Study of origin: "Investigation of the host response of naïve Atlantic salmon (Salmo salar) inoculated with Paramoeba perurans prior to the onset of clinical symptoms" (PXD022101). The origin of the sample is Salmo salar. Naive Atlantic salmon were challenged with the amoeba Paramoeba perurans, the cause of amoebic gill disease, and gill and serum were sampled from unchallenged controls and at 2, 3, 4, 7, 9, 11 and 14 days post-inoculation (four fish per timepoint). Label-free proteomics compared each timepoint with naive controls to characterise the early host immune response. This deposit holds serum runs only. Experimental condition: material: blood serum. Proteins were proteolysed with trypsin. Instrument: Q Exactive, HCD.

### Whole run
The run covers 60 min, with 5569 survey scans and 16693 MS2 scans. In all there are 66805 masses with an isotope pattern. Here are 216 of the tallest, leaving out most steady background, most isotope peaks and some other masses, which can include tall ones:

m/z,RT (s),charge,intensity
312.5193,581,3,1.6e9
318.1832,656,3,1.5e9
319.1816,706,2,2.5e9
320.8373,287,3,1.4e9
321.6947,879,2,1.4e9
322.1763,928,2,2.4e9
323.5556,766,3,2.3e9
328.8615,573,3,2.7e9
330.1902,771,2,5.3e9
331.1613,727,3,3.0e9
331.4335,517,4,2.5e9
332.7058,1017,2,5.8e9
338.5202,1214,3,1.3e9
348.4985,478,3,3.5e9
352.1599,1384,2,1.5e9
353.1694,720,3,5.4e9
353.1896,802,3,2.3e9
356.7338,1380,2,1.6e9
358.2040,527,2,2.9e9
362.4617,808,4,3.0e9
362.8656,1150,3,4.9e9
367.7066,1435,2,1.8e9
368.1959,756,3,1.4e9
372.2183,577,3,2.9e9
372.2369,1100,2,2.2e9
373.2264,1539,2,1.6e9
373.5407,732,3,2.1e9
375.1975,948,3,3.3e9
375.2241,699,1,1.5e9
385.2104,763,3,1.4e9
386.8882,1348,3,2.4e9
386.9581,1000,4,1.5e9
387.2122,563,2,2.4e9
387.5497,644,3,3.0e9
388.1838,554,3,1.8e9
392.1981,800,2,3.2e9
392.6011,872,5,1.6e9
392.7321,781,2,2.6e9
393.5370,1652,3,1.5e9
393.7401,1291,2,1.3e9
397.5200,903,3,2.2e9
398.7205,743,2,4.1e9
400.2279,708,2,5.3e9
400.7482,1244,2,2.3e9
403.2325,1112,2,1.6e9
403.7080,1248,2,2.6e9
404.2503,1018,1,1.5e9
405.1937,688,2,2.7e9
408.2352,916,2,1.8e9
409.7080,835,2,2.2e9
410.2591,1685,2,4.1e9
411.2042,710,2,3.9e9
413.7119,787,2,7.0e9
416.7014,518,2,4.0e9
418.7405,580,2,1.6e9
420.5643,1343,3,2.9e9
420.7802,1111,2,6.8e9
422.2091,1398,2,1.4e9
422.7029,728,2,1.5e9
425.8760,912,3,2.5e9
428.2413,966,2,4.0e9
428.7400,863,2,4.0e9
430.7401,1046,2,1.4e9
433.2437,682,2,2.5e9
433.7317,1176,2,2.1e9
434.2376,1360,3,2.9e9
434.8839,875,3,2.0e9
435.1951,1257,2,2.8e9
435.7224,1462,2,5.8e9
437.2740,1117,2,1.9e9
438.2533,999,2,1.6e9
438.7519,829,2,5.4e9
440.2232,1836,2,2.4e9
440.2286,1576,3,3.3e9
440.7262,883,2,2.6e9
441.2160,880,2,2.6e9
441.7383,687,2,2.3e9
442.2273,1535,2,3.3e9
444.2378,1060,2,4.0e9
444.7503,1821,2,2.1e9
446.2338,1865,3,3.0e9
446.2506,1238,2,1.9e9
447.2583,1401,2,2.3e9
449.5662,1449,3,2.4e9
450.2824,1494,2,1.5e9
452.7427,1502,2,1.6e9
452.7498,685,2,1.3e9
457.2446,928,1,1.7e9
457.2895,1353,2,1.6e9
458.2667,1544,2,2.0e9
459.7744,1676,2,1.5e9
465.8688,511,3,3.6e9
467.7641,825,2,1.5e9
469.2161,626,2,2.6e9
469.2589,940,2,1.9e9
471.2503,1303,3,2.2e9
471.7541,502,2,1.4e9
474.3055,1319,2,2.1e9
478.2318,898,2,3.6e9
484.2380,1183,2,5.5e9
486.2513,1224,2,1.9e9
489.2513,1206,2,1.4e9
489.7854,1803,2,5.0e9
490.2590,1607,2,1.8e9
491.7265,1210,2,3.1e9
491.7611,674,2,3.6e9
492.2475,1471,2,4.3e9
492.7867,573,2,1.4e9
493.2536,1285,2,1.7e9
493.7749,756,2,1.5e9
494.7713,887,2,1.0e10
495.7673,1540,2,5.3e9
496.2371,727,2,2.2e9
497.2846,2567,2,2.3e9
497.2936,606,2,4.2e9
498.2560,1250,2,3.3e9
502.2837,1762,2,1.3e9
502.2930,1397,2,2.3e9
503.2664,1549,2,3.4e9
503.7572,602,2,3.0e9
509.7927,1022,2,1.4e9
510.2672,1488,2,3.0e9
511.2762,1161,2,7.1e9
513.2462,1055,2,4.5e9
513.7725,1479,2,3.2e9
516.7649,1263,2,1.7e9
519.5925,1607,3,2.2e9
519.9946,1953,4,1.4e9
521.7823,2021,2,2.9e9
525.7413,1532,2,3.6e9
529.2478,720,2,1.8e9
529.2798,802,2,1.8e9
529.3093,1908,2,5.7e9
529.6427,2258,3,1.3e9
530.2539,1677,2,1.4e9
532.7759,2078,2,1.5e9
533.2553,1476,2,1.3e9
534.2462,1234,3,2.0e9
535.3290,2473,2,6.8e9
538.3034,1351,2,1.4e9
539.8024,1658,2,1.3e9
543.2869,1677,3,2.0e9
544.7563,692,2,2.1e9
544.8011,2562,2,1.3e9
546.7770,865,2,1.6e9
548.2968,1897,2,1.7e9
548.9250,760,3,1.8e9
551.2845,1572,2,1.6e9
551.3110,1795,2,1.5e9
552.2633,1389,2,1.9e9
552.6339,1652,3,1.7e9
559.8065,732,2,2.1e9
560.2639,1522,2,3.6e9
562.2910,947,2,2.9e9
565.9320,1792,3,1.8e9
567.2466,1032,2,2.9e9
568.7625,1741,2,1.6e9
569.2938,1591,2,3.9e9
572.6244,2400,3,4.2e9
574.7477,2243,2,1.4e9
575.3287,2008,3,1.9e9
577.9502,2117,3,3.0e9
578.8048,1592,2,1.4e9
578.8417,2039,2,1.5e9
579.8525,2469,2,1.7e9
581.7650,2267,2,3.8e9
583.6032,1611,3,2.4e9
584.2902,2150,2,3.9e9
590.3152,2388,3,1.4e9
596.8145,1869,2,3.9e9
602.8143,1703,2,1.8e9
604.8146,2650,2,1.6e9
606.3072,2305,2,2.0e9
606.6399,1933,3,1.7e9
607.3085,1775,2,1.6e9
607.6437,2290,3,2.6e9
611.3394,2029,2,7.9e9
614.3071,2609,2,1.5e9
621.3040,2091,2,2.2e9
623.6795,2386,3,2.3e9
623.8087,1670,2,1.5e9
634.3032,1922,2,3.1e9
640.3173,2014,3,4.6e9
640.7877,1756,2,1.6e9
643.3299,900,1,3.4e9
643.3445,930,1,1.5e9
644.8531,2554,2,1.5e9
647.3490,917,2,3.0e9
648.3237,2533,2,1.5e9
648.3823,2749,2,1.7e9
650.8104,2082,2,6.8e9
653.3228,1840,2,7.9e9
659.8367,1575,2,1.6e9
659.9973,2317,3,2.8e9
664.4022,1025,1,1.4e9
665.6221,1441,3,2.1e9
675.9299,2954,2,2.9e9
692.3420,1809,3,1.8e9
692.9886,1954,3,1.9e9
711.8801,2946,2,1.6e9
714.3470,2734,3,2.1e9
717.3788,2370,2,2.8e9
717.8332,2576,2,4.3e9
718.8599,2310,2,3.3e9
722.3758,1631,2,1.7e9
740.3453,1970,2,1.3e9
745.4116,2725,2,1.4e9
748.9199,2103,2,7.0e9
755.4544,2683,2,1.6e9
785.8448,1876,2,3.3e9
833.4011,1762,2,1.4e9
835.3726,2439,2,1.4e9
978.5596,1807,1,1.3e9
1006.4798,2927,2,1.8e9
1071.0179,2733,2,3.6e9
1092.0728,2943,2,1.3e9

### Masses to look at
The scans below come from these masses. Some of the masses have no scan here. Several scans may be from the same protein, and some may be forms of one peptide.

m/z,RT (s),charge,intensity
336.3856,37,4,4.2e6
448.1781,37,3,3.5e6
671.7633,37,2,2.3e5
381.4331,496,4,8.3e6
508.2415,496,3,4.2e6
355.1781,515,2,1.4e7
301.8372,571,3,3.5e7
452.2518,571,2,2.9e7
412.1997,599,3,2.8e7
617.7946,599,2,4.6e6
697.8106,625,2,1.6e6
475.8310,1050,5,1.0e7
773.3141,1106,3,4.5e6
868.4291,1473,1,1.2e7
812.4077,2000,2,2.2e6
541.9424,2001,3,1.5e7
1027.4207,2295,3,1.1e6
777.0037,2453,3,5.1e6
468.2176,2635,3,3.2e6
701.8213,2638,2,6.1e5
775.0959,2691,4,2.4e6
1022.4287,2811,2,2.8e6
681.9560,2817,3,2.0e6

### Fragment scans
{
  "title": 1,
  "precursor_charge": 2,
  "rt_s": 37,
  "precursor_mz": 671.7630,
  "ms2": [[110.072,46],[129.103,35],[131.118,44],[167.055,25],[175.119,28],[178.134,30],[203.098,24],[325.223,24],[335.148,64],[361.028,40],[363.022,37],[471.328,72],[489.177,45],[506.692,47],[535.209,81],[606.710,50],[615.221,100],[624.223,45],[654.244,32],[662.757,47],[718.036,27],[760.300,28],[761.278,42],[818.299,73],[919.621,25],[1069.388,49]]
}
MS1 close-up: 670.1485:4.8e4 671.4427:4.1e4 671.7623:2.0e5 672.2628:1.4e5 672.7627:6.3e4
Peptide call: LC[Carbamidomethyl]GGHGHC[Carbamidomethyl]EC[Carbamidomethyl]R (very strong)
Fragment matches: immonium H (110.07); y1 (175.12); y2 (335.15); y8^2 (506.69); y9^2 (535.21); y10-17^2 (606.71); y10^2 (615.22); y4 (624.22); precursor-18^2 (662.76); y5 (761.28); y6 (818.30); y9 (1069.39)

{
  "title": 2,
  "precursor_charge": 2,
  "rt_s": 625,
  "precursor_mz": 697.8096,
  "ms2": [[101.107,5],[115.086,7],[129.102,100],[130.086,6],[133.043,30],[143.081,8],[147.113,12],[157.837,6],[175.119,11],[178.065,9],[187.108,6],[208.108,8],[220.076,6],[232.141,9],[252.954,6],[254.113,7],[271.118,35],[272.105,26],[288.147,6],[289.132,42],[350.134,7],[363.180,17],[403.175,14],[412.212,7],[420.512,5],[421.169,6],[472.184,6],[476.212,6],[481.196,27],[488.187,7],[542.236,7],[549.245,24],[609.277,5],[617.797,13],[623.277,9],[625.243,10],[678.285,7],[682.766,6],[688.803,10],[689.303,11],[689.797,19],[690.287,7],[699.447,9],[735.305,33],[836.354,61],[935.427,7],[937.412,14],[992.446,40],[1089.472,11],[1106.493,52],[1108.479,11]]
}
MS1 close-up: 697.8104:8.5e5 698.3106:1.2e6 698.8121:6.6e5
Peptide call: C[Carbamidomethyl]KNGVTGEGEMGR (very strong)
Fragment matches: immonium K (101.11); a1 (133.04); y1 (175.12); y2 (232.14); b2-18 (271.12); b2-17 (272.11); b2 (289.13); y3 (363.18); b3 (403.18); b5-17 (542.24); y5 (549.25); y12-17^2 (609.28); y12^2 (617.80); y6 (678.29); precursor-18^2 (688.80); precursor-17^2 (689.30); y7 (735.31); y8 (836.35); y9 (935.43); y10 (992.45); y11-17 (1089.47); y11 (1106.49)

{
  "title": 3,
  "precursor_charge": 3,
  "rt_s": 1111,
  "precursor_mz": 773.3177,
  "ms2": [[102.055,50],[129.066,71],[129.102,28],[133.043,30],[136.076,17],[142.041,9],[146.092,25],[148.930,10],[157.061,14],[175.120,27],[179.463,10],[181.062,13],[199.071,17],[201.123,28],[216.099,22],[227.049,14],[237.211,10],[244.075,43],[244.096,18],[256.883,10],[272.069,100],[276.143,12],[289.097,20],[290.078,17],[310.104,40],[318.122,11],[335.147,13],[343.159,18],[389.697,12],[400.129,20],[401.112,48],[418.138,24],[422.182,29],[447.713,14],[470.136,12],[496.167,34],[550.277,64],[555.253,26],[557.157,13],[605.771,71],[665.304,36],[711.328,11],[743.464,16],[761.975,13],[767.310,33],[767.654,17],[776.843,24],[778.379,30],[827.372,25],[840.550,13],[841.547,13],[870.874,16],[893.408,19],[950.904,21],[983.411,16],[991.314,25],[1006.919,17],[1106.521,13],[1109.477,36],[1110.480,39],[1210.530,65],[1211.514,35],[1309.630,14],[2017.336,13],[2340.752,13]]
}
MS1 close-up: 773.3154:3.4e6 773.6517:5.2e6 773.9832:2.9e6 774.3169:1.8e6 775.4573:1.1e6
Peptide call: QC[Carbamidomethyl]EC[Carbamidomethyl]STNEVTSEDLDKSC[Carbamidomethyl]R (very strong)
Fragment matches: immonium E (102.06); immonium C(cam) (133.04); y1 (175.12); int VT (201.12); int TN (216.10); b2-17 (272.07); b2 (289.10); int C[Carbamidomethyl]E (290.08); y2-17 (318.12); y2 (335.15); int NEV (343.16); y6^2 (389.70); b3-18 (400.13); b3-17 (401.11); b3 (418.14); y3 (422.18); y4 (550.28); y9^2 (555.25); y10^2 (605.77); y5 (665.30); y12-17^2 (711.33); precursor-18^3 (767.31); precursor-17^3 (767.65); y13^2 (776.84); y6 (778.38); y14^2 (827.37); y15^2 (870.87); y7 (893.41); y16^2 (950.90); b17-18^2 (983.41); b8-18 (991.31); y17-17^2 (1006.92); y9 (1109.48); y9 M+1 (1110.48); y10 (1210.53); y11 (1309.63)

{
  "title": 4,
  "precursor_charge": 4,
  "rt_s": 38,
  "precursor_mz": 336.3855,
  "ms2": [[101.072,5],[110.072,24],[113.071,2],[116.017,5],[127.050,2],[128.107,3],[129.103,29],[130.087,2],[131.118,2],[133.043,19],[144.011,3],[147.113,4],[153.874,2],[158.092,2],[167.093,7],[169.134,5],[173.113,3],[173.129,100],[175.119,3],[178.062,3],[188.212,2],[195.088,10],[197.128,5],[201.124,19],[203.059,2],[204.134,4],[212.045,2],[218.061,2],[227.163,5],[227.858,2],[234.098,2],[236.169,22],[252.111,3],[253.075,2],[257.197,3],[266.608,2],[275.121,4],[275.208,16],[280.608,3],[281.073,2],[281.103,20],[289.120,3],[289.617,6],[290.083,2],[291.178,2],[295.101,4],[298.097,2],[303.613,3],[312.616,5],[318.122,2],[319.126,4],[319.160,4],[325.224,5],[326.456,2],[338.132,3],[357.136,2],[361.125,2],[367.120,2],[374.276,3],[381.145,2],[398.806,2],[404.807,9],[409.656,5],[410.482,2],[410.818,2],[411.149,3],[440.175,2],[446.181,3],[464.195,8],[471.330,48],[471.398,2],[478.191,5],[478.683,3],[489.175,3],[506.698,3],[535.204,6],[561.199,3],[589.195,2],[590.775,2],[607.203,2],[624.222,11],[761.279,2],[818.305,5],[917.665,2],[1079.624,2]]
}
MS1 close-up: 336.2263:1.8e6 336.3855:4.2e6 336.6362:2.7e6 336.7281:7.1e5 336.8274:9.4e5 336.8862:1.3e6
Same neutral mass as scan 1, in a different charge state and at about the same time. Recurring here: that scan's y1, y4, y5, y6, y8^2 and y9^2.
Peptide call: LC[Carbamidomethyl]GGHGHC[Carbamidomethyl]EC[Carbamidomethyl]R (very strong)
Fragment matches: immonium H (110.07); immonium C(cam) (133.04); y1-17 (158.09); y1 (175.12); y4-18^2 (303.61); y4^2 (312.62); y2-17 (318.12); y7^3 (319.13); y8^3 (338.13); y9^3 (357.14); y5^2 (381.15); y6^2 (409.66); y10^3 (410.48); y10^3 M+1 (410.82); y10^3 M+2 (411.15); b8^2 (440.18); y3-18 (446.18); y3 (464.20); y7^2 (478.19); y8^2 (506.70); y9^2 (535.20); y4-17 (607.20); y4 (624.22); y5 (761.28); y6 (818.31)

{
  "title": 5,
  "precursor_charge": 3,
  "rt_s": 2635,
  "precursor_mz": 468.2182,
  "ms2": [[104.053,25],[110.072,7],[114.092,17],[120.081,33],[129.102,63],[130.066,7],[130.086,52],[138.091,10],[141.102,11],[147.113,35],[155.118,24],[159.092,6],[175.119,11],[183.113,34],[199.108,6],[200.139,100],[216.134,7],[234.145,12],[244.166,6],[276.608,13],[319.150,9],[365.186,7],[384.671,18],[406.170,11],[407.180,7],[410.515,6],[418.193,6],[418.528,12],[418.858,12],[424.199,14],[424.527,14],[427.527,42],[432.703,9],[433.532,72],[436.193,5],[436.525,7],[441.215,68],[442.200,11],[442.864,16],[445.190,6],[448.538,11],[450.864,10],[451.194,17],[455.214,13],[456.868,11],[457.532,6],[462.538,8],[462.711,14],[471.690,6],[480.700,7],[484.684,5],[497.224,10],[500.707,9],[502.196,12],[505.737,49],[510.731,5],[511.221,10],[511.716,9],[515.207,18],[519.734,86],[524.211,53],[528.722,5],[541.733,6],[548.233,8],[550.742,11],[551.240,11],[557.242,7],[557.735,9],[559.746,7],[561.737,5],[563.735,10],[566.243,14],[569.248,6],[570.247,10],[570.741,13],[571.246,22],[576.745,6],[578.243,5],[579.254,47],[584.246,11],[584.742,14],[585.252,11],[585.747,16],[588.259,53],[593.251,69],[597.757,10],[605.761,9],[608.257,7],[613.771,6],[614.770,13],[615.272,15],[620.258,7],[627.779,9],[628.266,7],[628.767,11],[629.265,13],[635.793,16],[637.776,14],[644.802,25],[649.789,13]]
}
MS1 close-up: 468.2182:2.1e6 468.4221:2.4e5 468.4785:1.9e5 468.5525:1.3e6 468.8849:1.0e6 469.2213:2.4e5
Peptide call: NLGTQLMLEMSK, carrying a calcium ion in place of two protons (+37.947 Da) at an undetermined site (strong)
Fragment matches: immonium M (104.05); y1-18 (129.10); y1-17 (130.09); y1 (147.11); a2 (200.14); y2-18 (216.13); y2 (234.15); y3 (365.19); y7-18^2 (436.19); precursor-17^3 (462.54); y8-17^2 (500.71); y9-18^2 (550.74); y9-17^2 (551.24); y9^2 (559.75); y10-18^2 (579.25); y10^2 (588.26); y11-18^2 (635.79); y11^2 (644.80)

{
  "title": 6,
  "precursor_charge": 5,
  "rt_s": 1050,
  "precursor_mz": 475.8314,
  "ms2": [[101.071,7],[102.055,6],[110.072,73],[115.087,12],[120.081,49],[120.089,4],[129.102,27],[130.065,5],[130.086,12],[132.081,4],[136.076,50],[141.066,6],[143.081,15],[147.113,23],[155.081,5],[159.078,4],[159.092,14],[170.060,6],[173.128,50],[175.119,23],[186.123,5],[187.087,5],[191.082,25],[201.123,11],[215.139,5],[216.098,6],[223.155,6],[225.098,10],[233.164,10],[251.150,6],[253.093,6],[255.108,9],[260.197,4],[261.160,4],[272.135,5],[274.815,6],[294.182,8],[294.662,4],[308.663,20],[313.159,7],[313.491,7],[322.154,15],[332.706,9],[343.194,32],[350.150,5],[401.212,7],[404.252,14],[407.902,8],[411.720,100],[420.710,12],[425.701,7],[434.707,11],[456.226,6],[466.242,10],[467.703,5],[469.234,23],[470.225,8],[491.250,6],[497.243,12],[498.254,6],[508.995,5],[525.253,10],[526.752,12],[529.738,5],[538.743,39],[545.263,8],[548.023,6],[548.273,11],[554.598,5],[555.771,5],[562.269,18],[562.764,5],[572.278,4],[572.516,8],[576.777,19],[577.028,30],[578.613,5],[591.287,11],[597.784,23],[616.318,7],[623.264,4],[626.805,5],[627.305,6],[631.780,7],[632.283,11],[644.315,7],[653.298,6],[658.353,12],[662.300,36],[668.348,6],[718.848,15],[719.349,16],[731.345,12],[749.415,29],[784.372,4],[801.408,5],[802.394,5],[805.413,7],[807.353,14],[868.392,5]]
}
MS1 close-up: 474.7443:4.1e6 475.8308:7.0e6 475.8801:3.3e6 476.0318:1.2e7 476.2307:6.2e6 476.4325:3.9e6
Peptide call: ADRPGFASHLEAADDHPRQER (very strong)
Fragment matches: immonium Q (101.07); immonium E (102.06); immonium H (110.07); immonium F (120.08); a2 (159.08); y1 (175.12); y6^3 (274.82); y4^2 (294.66); y7^3 (313.16); y7^3 M+1 (313.49); y5^2 (343.19); y6^2 (411.72); y7^2 (469.23); b9^2 (470.23); b5 (497.24); y13^3 (525.25); y8^2 (526.75); y9^2 (562.27); b11^2 (591.29); y10^2 (597.78); a6 (616.32); b12^2 (626.81); b12^2 M+1 (627.31); b6 (644.32); y11-18^2 (653.30); y11^2 (662.30); y5-17 (668.35); y12^2 (718.85); y12^2 M+1 (719.35); b8-18 (784.37); y6-17 (805.41)

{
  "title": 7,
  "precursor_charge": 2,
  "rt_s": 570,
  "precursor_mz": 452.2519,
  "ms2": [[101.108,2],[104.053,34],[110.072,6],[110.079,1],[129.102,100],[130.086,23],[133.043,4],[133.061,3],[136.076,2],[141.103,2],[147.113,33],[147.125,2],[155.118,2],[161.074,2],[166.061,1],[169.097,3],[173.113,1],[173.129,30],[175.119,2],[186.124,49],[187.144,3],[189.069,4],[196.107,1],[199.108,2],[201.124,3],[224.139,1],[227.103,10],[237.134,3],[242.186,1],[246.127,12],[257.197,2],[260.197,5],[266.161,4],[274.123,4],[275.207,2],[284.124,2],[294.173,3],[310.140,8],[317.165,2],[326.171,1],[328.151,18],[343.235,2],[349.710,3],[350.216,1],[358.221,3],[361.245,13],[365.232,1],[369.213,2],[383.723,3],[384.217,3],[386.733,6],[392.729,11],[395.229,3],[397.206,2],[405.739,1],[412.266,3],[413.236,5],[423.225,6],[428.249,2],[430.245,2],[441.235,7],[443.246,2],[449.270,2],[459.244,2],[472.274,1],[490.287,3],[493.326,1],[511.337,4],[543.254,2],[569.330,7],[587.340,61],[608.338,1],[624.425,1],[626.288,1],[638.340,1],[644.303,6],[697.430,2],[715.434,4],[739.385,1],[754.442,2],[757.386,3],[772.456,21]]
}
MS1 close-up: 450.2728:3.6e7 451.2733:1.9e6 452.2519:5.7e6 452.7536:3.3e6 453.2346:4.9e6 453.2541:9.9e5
Peptide call: MGKPETIK (very strong)
Fragment matches: immonium K (101.11); immonium M (104.05); y1-18 (129.10); y1-17 (130.09); y1 (147.11); a2 (161.07); int GK (186.12); b2 (189.07); int PE-28 (199.11); int PE (227.10); y4-17^2 (237.13); y2-18 (242.19); y2 (260.20); y5^2 (294.17); int PET-18 (310.14); b3 (317.17); int PET (328.15); y3-18 (343.24); y6-17^2 (349.71); y6^2 (358.22); y3 (361.25); y7^2 (386.73); int PETI (441.24); precursor-18^2 (443.25); y4-18 (472.27); y4 (490.29); b5 (543.25); y5-18 (569.33); y5 (587.34); b6 (644.30); y6-18 (697.43); y6 (715.43); b7-18 (739.39); y7-18 (754.44); b7 (757.39); y7 (772.46)

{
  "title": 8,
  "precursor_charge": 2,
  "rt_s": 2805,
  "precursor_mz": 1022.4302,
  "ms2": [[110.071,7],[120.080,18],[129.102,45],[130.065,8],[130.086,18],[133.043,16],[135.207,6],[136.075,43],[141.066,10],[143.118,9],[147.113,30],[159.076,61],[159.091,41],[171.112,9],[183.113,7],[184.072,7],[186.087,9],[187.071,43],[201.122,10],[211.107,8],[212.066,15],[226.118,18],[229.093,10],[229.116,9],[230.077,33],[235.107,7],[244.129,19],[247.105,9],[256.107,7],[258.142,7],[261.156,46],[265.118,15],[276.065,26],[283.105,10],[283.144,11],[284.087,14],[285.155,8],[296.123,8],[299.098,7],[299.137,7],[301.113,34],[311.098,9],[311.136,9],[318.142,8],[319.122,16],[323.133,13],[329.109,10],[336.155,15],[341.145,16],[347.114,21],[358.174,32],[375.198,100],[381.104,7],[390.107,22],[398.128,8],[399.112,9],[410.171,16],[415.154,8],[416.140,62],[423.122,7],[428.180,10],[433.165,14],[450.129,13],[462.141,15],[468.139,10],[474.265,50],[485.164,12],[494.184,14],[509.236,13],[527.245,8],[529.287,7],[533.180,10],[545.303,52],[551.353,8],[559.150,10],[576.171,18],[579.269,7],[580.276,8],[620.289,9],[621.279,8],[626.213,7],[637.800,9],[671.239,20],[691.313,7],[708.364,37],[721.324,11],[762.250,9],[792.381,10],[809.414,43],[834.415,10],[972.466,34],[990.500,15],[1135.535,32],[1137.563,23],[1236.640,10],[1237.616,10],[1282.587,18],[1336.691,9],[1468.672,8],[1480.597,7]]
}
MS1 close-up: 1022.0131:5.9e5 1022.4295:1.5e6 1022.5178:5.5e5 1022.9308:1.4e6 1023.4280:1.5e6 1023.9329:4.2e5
Peptide call: DANDC[Carbamidomethyl]WFYYTYAVNNK (very strong)
Fragment matches: immonium F (120.08); y1-18 (129.10); y1-17 (130.09); immonium C(cam) (133.04); immonium Y (136.08); int AV-28 (143.12); y1 (147.11); a2 (159.08); immonium W (159.09); int AV (171.11); int AN (186.09); b2 (187.07); int NN (229.09); int ND (230.08); int YA (235.11); y2-17 (244.13); int YT-18 (247.11); y2 (261.16); int YT (265.12); int DC[Carbamidomethyl] (276.07); b3-18 (283.11); int FY-28 (283.14); b3-17 (284.09); int AVN (285.16); b3 (301.11); int FY (311.14); int TYA-18 (318.14); int C[Carbamidomethyl]W-28 (319.12); int TYA (336.16); int C[Carbamidomethyl]W (347.11); y3-17 (358.17); y3 (375.20); int NDC[Carbamidomethyl] (390.11); b4-18 (398.13); b4-17 (399.11); int YYT-18 (410.17); b4 (416.14); int YYT (428.18); int DC[Carbamidomethyl]W (462.14); y4 (474.27); int C[Carbamidomethyl]WF (494.18); y5 (545.30); b5 (576.17); y6 (708.36); b6 (762.25); y7-17 (792.38); y7 (809.41); y9 (1135.54)

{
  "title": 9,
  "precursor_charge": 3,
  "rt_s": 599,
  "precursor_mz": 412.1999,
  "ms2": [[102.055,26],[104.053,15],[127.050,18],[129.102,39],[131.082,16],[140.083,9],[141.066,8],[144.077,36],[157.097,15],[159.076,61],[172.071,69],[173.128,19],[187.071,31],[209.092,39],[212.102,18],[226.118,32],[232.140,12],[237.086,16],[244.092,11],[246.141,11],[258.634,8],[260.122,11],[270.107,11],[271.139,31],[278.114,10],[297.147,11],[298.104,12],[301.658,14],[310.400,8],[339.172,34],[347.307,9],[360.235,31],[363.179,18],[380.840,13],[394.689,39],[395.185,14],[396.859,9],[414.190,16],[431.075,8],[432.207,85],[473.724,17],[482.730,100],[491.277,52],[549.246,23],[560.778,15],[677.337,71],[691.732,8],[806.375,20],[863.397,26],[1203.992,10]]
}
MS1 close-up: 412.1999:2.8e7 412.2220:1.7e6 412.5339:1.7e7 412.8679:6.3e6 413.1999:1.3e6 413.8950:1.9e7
Peptide call: NGVTGEGEMGRK (very strong)
Fragment matches: immonium E (102.06); immonium M (104.05); y1-18 (129.10); int TG-28 (131.08); int TG-18 (141.07); a2 (144.08); int GV (157.10); int TG (159.08); b2 (172.07); int GE (187.07); int GEG (244.09); y4^2 (246.14); b3 (271.14); y5-18^2 (301.66); y6^2 (339.17); y3 (360.24); y7-18^2 (394.69); y7-17^2 (395.19); y8^2 (432.21); y9-18^2 (473.72); y9^2 (482.73); y4 (491.28); y11^2 (560.78); y6 (677.34); y7 (806.38); y8 (863.40)

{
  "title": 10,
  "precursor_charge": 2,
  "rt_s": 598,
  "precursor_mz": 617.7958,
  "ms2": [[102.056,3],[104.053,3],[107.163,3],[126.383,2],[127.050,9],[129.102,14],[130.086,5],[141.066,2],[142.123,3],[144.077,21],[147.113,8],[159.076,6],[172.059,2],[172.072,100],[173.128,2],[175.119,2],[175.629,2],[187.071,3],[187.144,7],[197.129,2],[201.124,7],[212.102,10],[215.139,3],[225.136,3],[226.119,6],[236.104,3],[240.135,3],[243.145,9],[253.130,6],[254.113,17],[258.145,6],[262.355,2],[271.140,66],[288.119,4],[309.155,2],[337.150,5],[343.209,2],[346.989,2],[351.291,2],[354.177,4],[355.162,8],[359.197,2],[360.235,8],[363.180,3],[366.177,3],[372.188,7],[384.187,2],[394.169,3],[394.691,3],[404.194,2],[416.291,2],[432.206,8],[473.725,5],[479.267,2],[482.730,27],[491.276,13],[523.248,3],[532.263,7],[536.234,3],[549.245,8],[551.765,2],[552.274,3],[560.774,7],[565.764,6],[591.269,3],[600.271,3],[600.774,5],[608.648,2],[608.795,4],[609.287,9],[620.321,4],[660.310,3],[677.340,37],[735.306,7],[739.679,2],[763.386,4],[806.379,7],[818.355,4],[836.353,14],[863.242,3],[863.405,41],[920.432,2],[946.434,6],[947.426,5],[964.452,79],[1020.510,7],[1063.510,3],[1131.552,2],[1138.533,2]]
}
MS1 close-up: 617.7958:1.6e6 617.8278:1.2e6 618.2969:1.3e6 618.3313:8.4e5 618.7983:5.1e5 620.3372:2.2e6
The same neutral mass as scan 9, in a different charge state and at about the same time. The peaks in common include scan 9's y3, y4, y6, y7, y8, y8^2, y9^2 and y11^2.
Peptide call: NGVTGEGEMGRK (very strong)
Fragment matches: immonium E (102.06); immonium M (104.05); y1-18 (129.10); y1-17 (130.09); int TG-18 (141.07); a2 (144.08); y1 (147.11); int TG (159.08); b2 (172.07); int VT-28 (173.13); int GE (187.07); int VT (201.12); int GVT-18 (240.14); a3 (243.15); b3-18 (253.13); b3-17 (254.11); int GVT (258.15); b3 (271.14); int TGE (288.12); y3-17 (343.21); b4-18 (354.18); b4-17 (355.16); y3 (360.24); b4 (372.19); y7-18^2 (394.69); y8^2 (432.21); y9-18^2 (473.73); y9^2 (482.73); y4 (491.28); y10^2 (532.26); b11-17^2 (536.23); y11-18^2 (551.77); y11^2 (560.77); precursor-18^2 (608.80); precursor-17^2 (609.29); y5 (620.32); y6-17 (660.31); y6 (677.34); y7 (806.38); y8 (863.41); y9-18 (946.43); y9-17 (947.43); y9 (964.45); y10 (1063.51)

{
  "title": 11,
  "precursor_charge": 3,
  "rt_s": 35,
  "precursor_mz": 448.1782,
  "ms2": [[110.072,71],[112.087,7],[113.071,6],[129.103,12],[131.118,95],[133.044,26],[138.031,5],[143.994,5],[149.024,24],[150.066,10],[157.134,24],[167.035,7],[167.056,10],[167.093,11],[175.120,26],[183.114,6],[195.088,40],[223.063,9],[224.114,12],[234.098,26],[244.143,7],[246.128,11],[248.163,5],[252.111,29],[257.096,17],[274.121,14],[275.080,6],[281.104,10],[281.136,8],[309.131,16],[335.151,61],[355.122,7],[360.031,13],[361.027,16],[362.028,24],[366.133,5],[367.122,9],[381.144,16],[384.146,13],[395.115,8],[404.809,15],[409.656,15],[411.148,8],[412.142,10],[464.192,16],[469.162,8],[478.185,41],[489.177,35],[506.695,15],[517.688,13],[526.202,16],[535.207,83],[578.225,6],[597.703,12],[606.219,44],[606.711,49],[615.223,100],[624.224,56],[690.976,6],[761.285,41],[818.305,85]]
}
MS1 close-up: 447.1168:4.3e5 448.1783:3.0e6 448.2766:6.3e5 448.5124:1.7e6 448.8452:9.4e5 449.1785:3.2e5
Same neutral mass as scan 4, in a different charge state and at about the same time. Recurring here: scan 4's y4, y5, y5^2, y6, y6^2, y7^2, y8^2 and y9^2.
Peptide call: LC[Carbamidomethyl]GGHGHC[Carbamidomethyl]EC[Carbamidomethyl]R (very strong)
Fragment matches: immonium H (110.07); immonium R-17 (112.09); immonium C(cam) (133.04); int GH-28 (167.09); y1 (175.12); int GH (195.09); a2 (246.13); int GGH (252.11); b2 (274.12); int C[Carbamidomethyl]GG (275.08); int GGHG (309.13); y2 (335.15); y5^2 (381.14); y6^2 (409.66); int C[Carbamidomethyl]GGH (412.14); y3 (464.19); y7^2 (478.19); y8^2 (506.70); y9-18^2 (526.20); y9^2 (535.21); y4-18 (606.22); y10-17^2 (606.71); y10^2 (615.22); y4 (624.22); y5 (761.29); y6 (818.31)

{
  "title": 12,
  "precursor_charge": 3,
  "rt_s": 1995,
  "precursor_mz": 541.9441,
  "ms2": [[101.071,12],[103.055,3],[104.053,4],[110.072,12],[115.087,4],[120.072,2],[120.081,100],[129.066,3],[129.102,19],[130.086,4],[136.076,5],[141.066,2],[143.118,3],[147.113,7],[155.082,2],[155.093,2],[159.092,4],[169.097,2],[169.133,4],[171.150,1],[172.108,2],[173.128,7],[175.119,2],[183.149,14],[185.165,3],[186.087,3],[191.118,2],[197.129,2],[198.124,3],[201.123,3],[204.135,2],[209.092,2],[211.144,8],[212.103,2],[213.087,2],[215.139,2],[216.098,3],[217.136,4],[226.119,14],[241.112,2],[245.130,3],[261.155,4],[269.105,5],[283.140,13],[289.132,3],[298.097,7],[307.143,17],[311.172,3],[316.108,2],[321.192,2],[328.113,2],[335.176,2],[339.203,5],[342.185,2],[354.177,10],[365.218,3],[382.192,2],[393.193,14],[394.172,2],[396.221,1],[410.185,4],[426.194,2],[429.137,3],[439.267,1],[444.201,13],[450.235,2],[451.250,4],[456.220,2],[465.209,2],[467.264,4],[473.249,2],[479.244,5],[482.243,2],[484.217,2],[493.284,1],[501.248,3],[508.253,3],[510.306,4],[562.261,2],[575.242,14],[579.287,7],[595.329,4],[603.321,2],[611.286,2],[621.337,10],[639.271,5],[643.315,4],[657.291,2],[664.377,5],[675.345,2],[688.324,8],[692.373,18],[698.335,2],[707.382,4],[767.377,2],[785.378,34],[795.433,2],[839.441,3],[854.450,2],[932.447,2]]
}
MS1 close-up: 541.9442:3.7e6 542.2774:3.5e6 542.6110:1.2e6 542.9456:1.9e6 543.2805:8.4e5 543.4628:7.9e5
Peptide call: LPQPGQAFPLMHC[Carbamidomethyl]K (very strong)
Fragment matches: immonium Q (101.07); immonium M (104.05); immonium H (110.07); immonium F (120.08); y1-18 (129.10); y1-17 (130.09); y1 (147.11); int PG (155.08); a2 (183.15); int GQ (186.09); int PQ-28 (198.12); b2 (211.14); int FP-28 (217.14); int PQ (226.12); int MH-28 (241.11); int FP (245.13); int MH (269.11); int QPG (283.14); y2-18 (289.13); int HC[Carbamidomethyl] (298.10); y2 (307.14); b3-18 (321.19); b3 (339.20); int PLM (342.19); int PGQA (354.18); int LMH (382.19); y6^2 (393.19); y3-18 (426.19); int MHC[Carbamidomethyl] (429.14); y3 (444.20); int PLMH (479.24); int PGQAF (501.25); int PQPGQ (508.25); y4 (575.24); int PQPGQA (579.29); b6-18 (603.32); b6 (621.34); int PLMHC[Carbamidomethyl] (639.27); y11^2 (643.32); a7 (664.38); b7-17 (675.35); y5 (688.32); b7 (692.37); y6 (785.38); b8 (839.44); y7 (932.45)

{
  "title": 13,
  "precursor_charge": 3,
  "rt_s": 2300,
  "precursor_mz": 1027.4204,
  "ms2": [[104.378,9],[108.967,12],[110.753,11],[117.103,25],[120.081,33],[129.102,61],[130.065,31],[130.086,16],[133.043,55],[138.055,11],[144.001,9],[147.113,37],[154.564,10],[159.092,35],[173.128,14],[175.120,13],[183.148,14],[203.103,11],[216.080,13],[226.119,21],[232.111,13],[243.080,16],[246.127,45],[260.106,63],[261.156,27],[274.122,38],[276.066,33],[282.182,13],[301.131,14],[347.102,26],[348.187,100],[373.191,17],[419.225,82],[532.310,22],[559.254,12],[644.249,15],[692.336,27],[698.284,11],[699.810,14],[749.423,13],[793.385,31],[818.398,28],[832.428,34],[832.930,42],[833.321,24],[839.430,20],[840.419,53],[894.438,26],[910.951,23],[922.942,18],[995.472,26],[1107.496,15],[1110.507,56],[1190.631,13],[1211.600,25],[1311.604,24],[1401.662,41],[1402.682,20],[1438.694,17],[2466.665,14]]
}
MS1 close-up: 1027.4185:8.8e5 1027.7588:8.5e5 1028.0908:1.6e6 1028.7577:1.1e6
Peptide call: VC[Carbamidomethyl]IC[Carbamidomethyl]DANWTGSAC[Carbamidomethyl]DC[Carbamidomethyl]SLDTTTC[Carbamidomethyl]LASNK (very strong)
Fragment matches: y1-18 (129.10); y1-17 (130.09); immonium C(cam) (133.04); y1 (147.11); immonium W (159.09); a2 (232.11); b2 (260.11); y2 (261.16); int C[Carbamidomethyl]DA (347.10); y3 (348.19); b3 (373.19); y4 (419.23); y5 (532.31); y6 (692.34); y7 (793.39); b7 (833.32); y8 (894.44); y9 (995.47); y10 (1110.51)

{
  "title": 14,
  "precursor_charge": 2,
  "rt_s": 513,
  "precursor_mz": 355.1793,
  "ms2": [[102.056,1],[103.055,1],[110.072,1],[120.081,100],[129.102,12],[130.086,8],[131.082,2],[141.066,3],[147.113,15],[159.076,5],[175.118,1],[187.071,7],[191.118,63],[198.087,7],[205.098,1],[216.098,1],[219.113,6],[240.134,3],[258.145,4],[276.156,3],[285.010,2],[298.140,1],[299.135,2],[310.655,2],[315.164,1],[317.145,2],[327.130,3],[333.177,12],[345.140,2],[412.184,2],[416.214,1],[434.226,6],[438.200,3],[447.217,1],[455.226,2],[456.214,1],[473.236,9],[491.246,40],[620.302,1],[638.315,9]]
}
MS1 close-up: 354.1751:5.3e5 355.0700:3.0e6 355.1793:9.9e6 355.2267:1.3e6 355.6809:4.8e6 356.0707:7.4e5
Peptide call: AFGTGEK (very strong)
Fragment matches: immonium E (102.06); immonium F (120.08); y1-18 (129.10); y1-17 (130.09); int GT-28 (131.08); int GT-18 (141.07); y1 (147.11); int GT (159.08); int GE (187.07); a2 (191.12); int GTG-18 (198.09); int FG (205.10); int GTG (216.10); b2 (219.11); y2-18 (258.15); y2 (276.16); y6-18^2 (310.66); y3-18 (315.16); y3 (333.18); int GTGE (345.14); y4-18 (416.21); y4 (434.23); y5-18 (473.24); y5 (491.25); y6-18 (620.30); y6 (638.32)

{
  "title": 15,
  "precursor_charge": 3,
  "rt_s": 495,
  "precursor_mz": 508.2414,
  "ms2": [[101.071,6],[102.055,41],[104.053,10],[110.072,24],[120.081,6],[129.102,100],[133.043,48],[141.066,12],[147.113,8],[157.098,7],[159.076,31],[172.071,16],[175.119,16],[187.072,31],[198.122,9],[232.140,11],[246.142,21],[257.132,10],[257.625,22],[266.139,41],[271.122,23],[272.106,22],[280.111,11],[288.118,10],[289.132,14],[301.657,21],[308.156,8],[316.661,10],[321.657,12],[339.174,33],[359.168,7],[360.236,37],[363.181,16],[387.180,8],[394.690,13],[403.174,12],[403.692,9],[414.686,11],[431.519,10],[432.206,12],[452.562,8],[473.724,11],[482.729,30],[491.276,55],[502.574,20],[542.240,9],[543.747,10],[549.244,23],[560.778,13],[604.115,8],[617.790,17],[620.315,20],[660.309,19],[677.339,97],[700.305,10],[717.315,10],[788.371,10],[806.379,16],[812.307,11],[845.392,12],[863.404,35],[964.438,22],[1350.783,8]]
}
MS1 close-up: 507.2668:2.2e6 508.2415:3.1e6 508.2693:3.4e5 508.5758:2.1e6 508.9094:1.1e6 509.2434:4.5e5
Against scan 2, this peptide measures about 128.10 Da heavier. Shared peaks include scan 2's b2 and b3. Shifted by that mass: scan 2's y2 to 360.24 (y3 here), y3 to 491.28 (y4 here), y5 to 677.34 (y6 here), y6 to 806.38 (y7 here), y7 to 863.40 (y8 here).
Peptide call: C[Carbamidomethyl]KNGVTGEGEMGRK (very strong)
Fragment matches: immonium E (102.06); immonium M (104.05); y1-18 (129.10); a1 (133.04); int TG-18 (141.07); y1 (147.11); int GV (157.10); int TG (159.08); int NG (172.07); int GE (187.07); y4^2 (246.14); b2-18 (271.12); b2-17 (272.11); int TGE (288.12); b2 (289.13); y5-18^2 (301.66); b6-18^2 (321.66); y6^2 (339.17); b7^2 (359.17); y3 (360.24); y7-18^2 (394.69); b3 (403.17); y7^2 (403.69); b8-18^2 (414.69); y8^2 (432.21); y9-18^2 (473.72); y9^2 (482.73); y4 (491.28); precursor-17^3 (502.57); b5-17 (542.24); y11^2 (560.78); y12^2 (617.79); y5 (620.32); b6 (660.31); y6 (677.34); b7-17 (700.31); y7-18 (788.37); y7 (806.38); y8-18 (845.39); y8 (863.40); y9 (964.44)

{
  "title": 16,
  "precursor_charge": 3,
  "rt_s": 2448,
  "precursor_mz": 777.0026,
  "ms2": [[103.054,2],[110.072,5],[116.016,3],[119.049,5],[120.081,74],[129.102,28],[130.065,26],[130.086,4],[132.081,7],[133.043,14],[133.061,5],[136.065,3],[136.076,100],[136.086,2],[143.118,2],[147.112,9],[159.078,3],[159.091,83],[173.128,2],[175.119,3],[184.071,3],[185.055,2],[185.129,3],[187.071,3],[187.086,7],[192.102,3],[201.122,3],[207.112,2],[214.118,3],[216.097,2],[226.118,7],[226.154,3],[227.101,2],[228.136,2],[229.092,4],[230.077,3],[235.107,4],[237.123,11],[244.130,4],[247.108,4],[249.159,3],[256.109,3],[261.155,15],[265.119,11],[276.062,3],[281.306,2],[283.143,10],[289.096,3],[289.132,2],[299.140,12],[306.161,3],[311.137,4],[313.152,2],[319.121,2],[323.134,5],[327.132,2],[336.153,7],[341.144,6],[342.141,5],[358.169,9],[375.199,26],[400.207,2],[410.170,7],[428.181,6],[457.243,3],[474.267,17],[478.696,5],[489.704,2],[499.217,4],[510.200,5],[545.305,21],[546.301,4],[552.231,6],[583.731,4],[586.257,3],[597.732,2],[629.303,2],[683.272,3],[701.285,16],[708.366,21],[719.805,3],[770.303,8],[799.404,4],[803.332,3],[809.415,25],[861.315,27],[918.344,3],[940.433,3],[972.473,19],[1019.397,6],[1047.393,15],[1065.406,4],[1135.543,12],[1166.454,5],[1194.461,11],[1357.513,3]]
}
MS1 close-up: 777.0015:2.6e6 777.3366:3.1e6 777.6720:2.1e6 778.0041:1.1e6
Compared with scan 8, the neutral mass is about 285.14 Da heavier. The peaks in common include that scan's y1, y2, y3, y4, y5, y6, y7 and y9. Shifted by that mass: scan 8's b3 to 586.26 (b5 here), b4 to 701.29 (b6 here), b5 to 861.32 (b7 here), b6 to 1047.39 (b8 here).
Peptide call: ERDANDC[Carbamidomethyl]WFYYTYAVNNK (very strong)
Fragment matches: immonium F (120.08); y1-18 (129.10); y1-17 (130.09); immonium C(cam) (133.04); immonium Y (136.08); y1 (147.11); immonium W (159.09); int DA (187.07); int YA-28 (207.11); int VN (214.12); int NN (229.09); int ND (230.08); int YA (235.11); int YT-28 (237.12); y2-17 (244.13); int YT-18 (247.11); y2 (261.16); int YT (265.12); int DC[Carbamidomethyl] (276.06); int FY-28 (283.14); int YY-28 (299.14); int FY (311.14); int YY (327.13); int TYA (336.15); b6-18^2 (342.14); y3-17 (358.17); y3 (375.20); int YYT-18 (410.17); int YYT (428.18); y4-17 (457.24); y4 (474.27); int YTYA (499.22); y5 (545.31); b5 (586.26); b9^2 (597.73); b6-18 (683.27); b6 (701.29); y6 (708.37); y7 (809.42); b7 (861.32); y8 (972.47); a8 (1019.40); b8 (1047.39); y9 (1135.54); b9 (1194.46); b10 (1357.51)

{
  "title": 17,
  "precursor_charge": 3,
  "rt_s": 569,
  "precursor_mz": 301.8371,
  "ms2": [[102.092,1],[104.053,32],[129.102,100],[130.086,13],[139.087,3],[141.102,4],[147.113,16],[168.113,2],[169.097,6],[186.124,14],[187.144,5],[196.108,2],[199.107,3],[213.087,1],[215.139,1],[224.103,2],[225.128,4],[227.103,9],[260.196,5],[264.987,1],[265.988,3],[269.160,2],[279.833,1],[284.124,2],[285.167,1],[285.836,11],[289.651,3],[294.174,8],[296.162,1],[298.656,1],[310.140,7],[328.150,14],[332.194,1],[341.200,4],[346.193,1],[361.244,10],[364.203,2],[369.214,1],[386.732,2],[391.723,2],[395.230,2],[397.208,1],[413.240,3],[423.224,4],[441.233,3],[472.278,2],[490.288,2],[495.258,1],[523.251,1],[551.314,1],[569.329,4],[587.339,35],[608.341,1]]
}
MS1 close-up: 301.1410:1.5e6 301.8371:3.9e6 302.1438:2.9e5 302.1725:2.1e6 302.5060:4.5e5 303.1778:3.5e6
Same neutral mass as scan 7, in a different charge state and at about the same time. Shared peaks include that scan's y1, y2, y3, y4, y5, y5^2 and y7^2.
Peptide call: MGKPETIK (very strong)
Fragment matches: immonium M (104.05); y1-18 (129.10); y1-17 (130.09); y1 (147.11); y2 (260.20); y5-18^2 (285.17); y5^2 (294.17); precursor-17^3 (296.16); int PET-18 (310.14); int PET (328.15); y3 (361.24); y7^2 (386.73); int PETI (441.23); y4-18 (472.28); y4 (490.29); y5-18 (569.33); y5 (587.34)

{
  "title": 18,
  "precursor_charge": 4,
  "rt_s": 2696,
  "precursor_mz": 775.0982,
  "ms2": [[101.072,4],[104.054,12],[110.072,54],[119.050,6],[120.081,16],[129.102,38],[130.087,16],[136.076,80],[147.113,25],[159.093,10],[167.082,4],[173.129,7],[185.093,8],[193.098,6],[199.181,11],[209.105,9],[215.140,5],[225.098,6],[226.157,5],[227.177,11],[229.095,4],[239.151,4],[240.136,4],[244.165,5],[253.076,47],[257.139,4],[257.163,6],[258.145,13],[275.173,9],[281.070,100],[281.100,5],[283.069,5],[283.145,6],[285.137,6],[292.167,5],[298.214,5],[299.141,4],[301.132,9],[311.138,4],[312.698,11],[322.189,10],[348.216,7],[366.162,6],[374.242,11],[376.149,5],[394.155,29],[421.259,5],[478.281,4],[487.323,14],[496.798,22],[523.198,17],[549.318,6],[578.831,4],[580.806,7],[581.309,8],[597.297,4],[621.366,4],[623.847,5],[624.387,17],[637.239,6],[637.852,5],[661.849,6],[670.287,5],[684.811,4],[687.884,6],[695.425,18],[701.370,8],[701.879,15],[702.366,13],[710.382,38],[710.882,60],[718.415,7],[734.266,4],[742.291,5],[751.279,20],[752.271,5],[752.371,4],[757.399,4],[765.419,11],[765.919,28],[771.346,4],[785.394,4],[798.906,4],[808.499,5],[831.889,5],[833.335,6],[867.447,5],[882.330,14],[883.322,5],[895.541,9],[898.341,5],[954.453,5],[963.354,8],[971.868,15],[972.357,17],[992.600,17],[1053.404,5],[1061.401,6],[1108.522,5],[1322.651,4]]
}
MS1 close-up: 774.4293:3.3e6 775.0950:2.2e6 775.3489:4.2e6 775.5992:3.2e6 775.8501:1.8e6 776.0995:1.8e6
Peptide call: C[Pyro-carbamidomethyl]HLENNMYTMSHYYDYPSIAHLVQK (moderate)
Fragment matches: immonium Q (101.07); immonium M (104.05); immonium H (110.07); y1-18 (129.10); y1-17 (130.09); immonium Y (136.08); y1 (147.11); int PS-18 (167.08); int PS (185.09); int AH (209.11); int SH (225.10); int NN (229.10); y4^2 (244.17); a2 (253.08); y2-18 (257.16); y2-17 (258.15); y2 (275.17); b2 (281.07); int HY (301.13); y5^2 (312.70); int IAH (322.19); y6^2 (348.22); a3 (366.16); y3 (374.24); b6^2 (376.15); b3 (394.16); int AHLV (421.26); int HLVQ (478.28); y4 (487.32); y9^2 (496.80); b4 (523.20); y5 (624.39); b5 (637.24); y6 (695.43); b6-17 (734.27); b12-18^2 (742.29); b6 (751.28); y13^2 (798.91); y7 (808.50); y14^2 (867.45); b7 (882.33); y8 (895.54); b15-17^2 (963.35); b15^2 (971.87); y9 (992.60); b16^2 (1053.40); y18^2 (1108.52)

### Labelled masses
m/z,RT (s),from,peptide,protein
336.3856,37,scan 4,LC[Carbamidomethyl]GGHGHC[Carbamidomethyl]EC[Carbamidomethyl]R,ITB1
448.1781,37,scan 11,LC[Carbamidomethyl]GGHGHC[Carbamidomethyl]EC[Carbamidomethyl]R,ITB1
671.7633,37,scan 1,LC[Carbamidomethyl]GGHGHC[Carbamidomethyl]EC[Carbamidomethyl]R,ITB1
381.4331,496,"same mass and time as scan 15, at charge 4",C[Carbamidomethyl]KNGVTGEGEMGRK,ITB1
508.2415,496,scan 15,C[Carbamidomethyl]KNGVTGEGEMGRK,ITB1
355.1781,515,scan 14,AFGTGEK,ITB1
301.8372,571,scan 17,MGKPETIK,ITB1
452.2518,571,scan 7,MGKPETIK,ITB1
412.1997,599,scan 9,NGVTGEGEMGRK,ITB1
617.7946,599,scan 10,NGVTGEGEMGRK,ITB1
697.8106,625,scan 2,C[Carbamidomethyl]KNGVTGEGEMGR,ITB1
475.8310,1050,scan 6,ADRPGFASHLEAADDHPRQER,ITB1
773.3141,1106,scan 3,QC[Carbamidomethyl]EC[Carbamidomethyl]STNEVTSEDLDKSC[Carbamidomethyl]R,ITB1
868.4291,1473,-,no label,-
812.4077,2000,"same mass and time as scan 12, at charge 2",LPQPGQAFPLMHC[Carbamidomethyl]K,ITB1
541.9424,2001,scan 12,LPQPGQAFPLMHC[Carbamidomethyl]K,ITB1
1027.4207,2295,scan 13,VC[Carbamidomethyl]IC[Carbamidomethyl]DANWTGSAC[Carbamidomethyl]DC[Carbamidomethyl]SLDTTTC[Carbamidomethyl]LASNK,ITB1
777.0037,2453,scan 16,ERDANDC[Carbamidomethyl]WFYYTYAVNNK,ITB1
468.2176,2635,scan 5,"NLGTQLMLEMSK and a calcium ion in place of two protons (+37.947 Da), position not fixed by the fragments",ITB1
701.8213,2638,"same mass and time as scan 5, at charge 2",NLGTQLMLEMSK + a calcium ion in place of two protons (+37.947 Da) (site open),ITB1
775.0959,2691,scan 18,C[Pyro-carbamidomethyl]HLENNMYTMSHYYDYPSIAHLVQK (uncertain),"ITB1, if the peptide is right"
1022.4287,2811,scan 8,DANDC[Carbamidomethyl]WFYYTYAVNNK,ITB1
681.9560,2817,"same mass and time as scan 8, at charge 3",DANDC[Carbamidomethyl]WFYYTYAVNNK,ITB1

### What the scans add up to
- Scans 1, 2, 3, 4, 5, 6, 7, 8, 9, 10, 11, 12, 13, 14, 15, 16 and 17: 13 peptides of Integrin beta (ITB1, C0HBK5). These scans cover residues 175-186, 401-414, 438-445, 500-518, 568-605, 652-658, 680-711 and 743-763 of its 767 residues. Scan 18 may belong here too.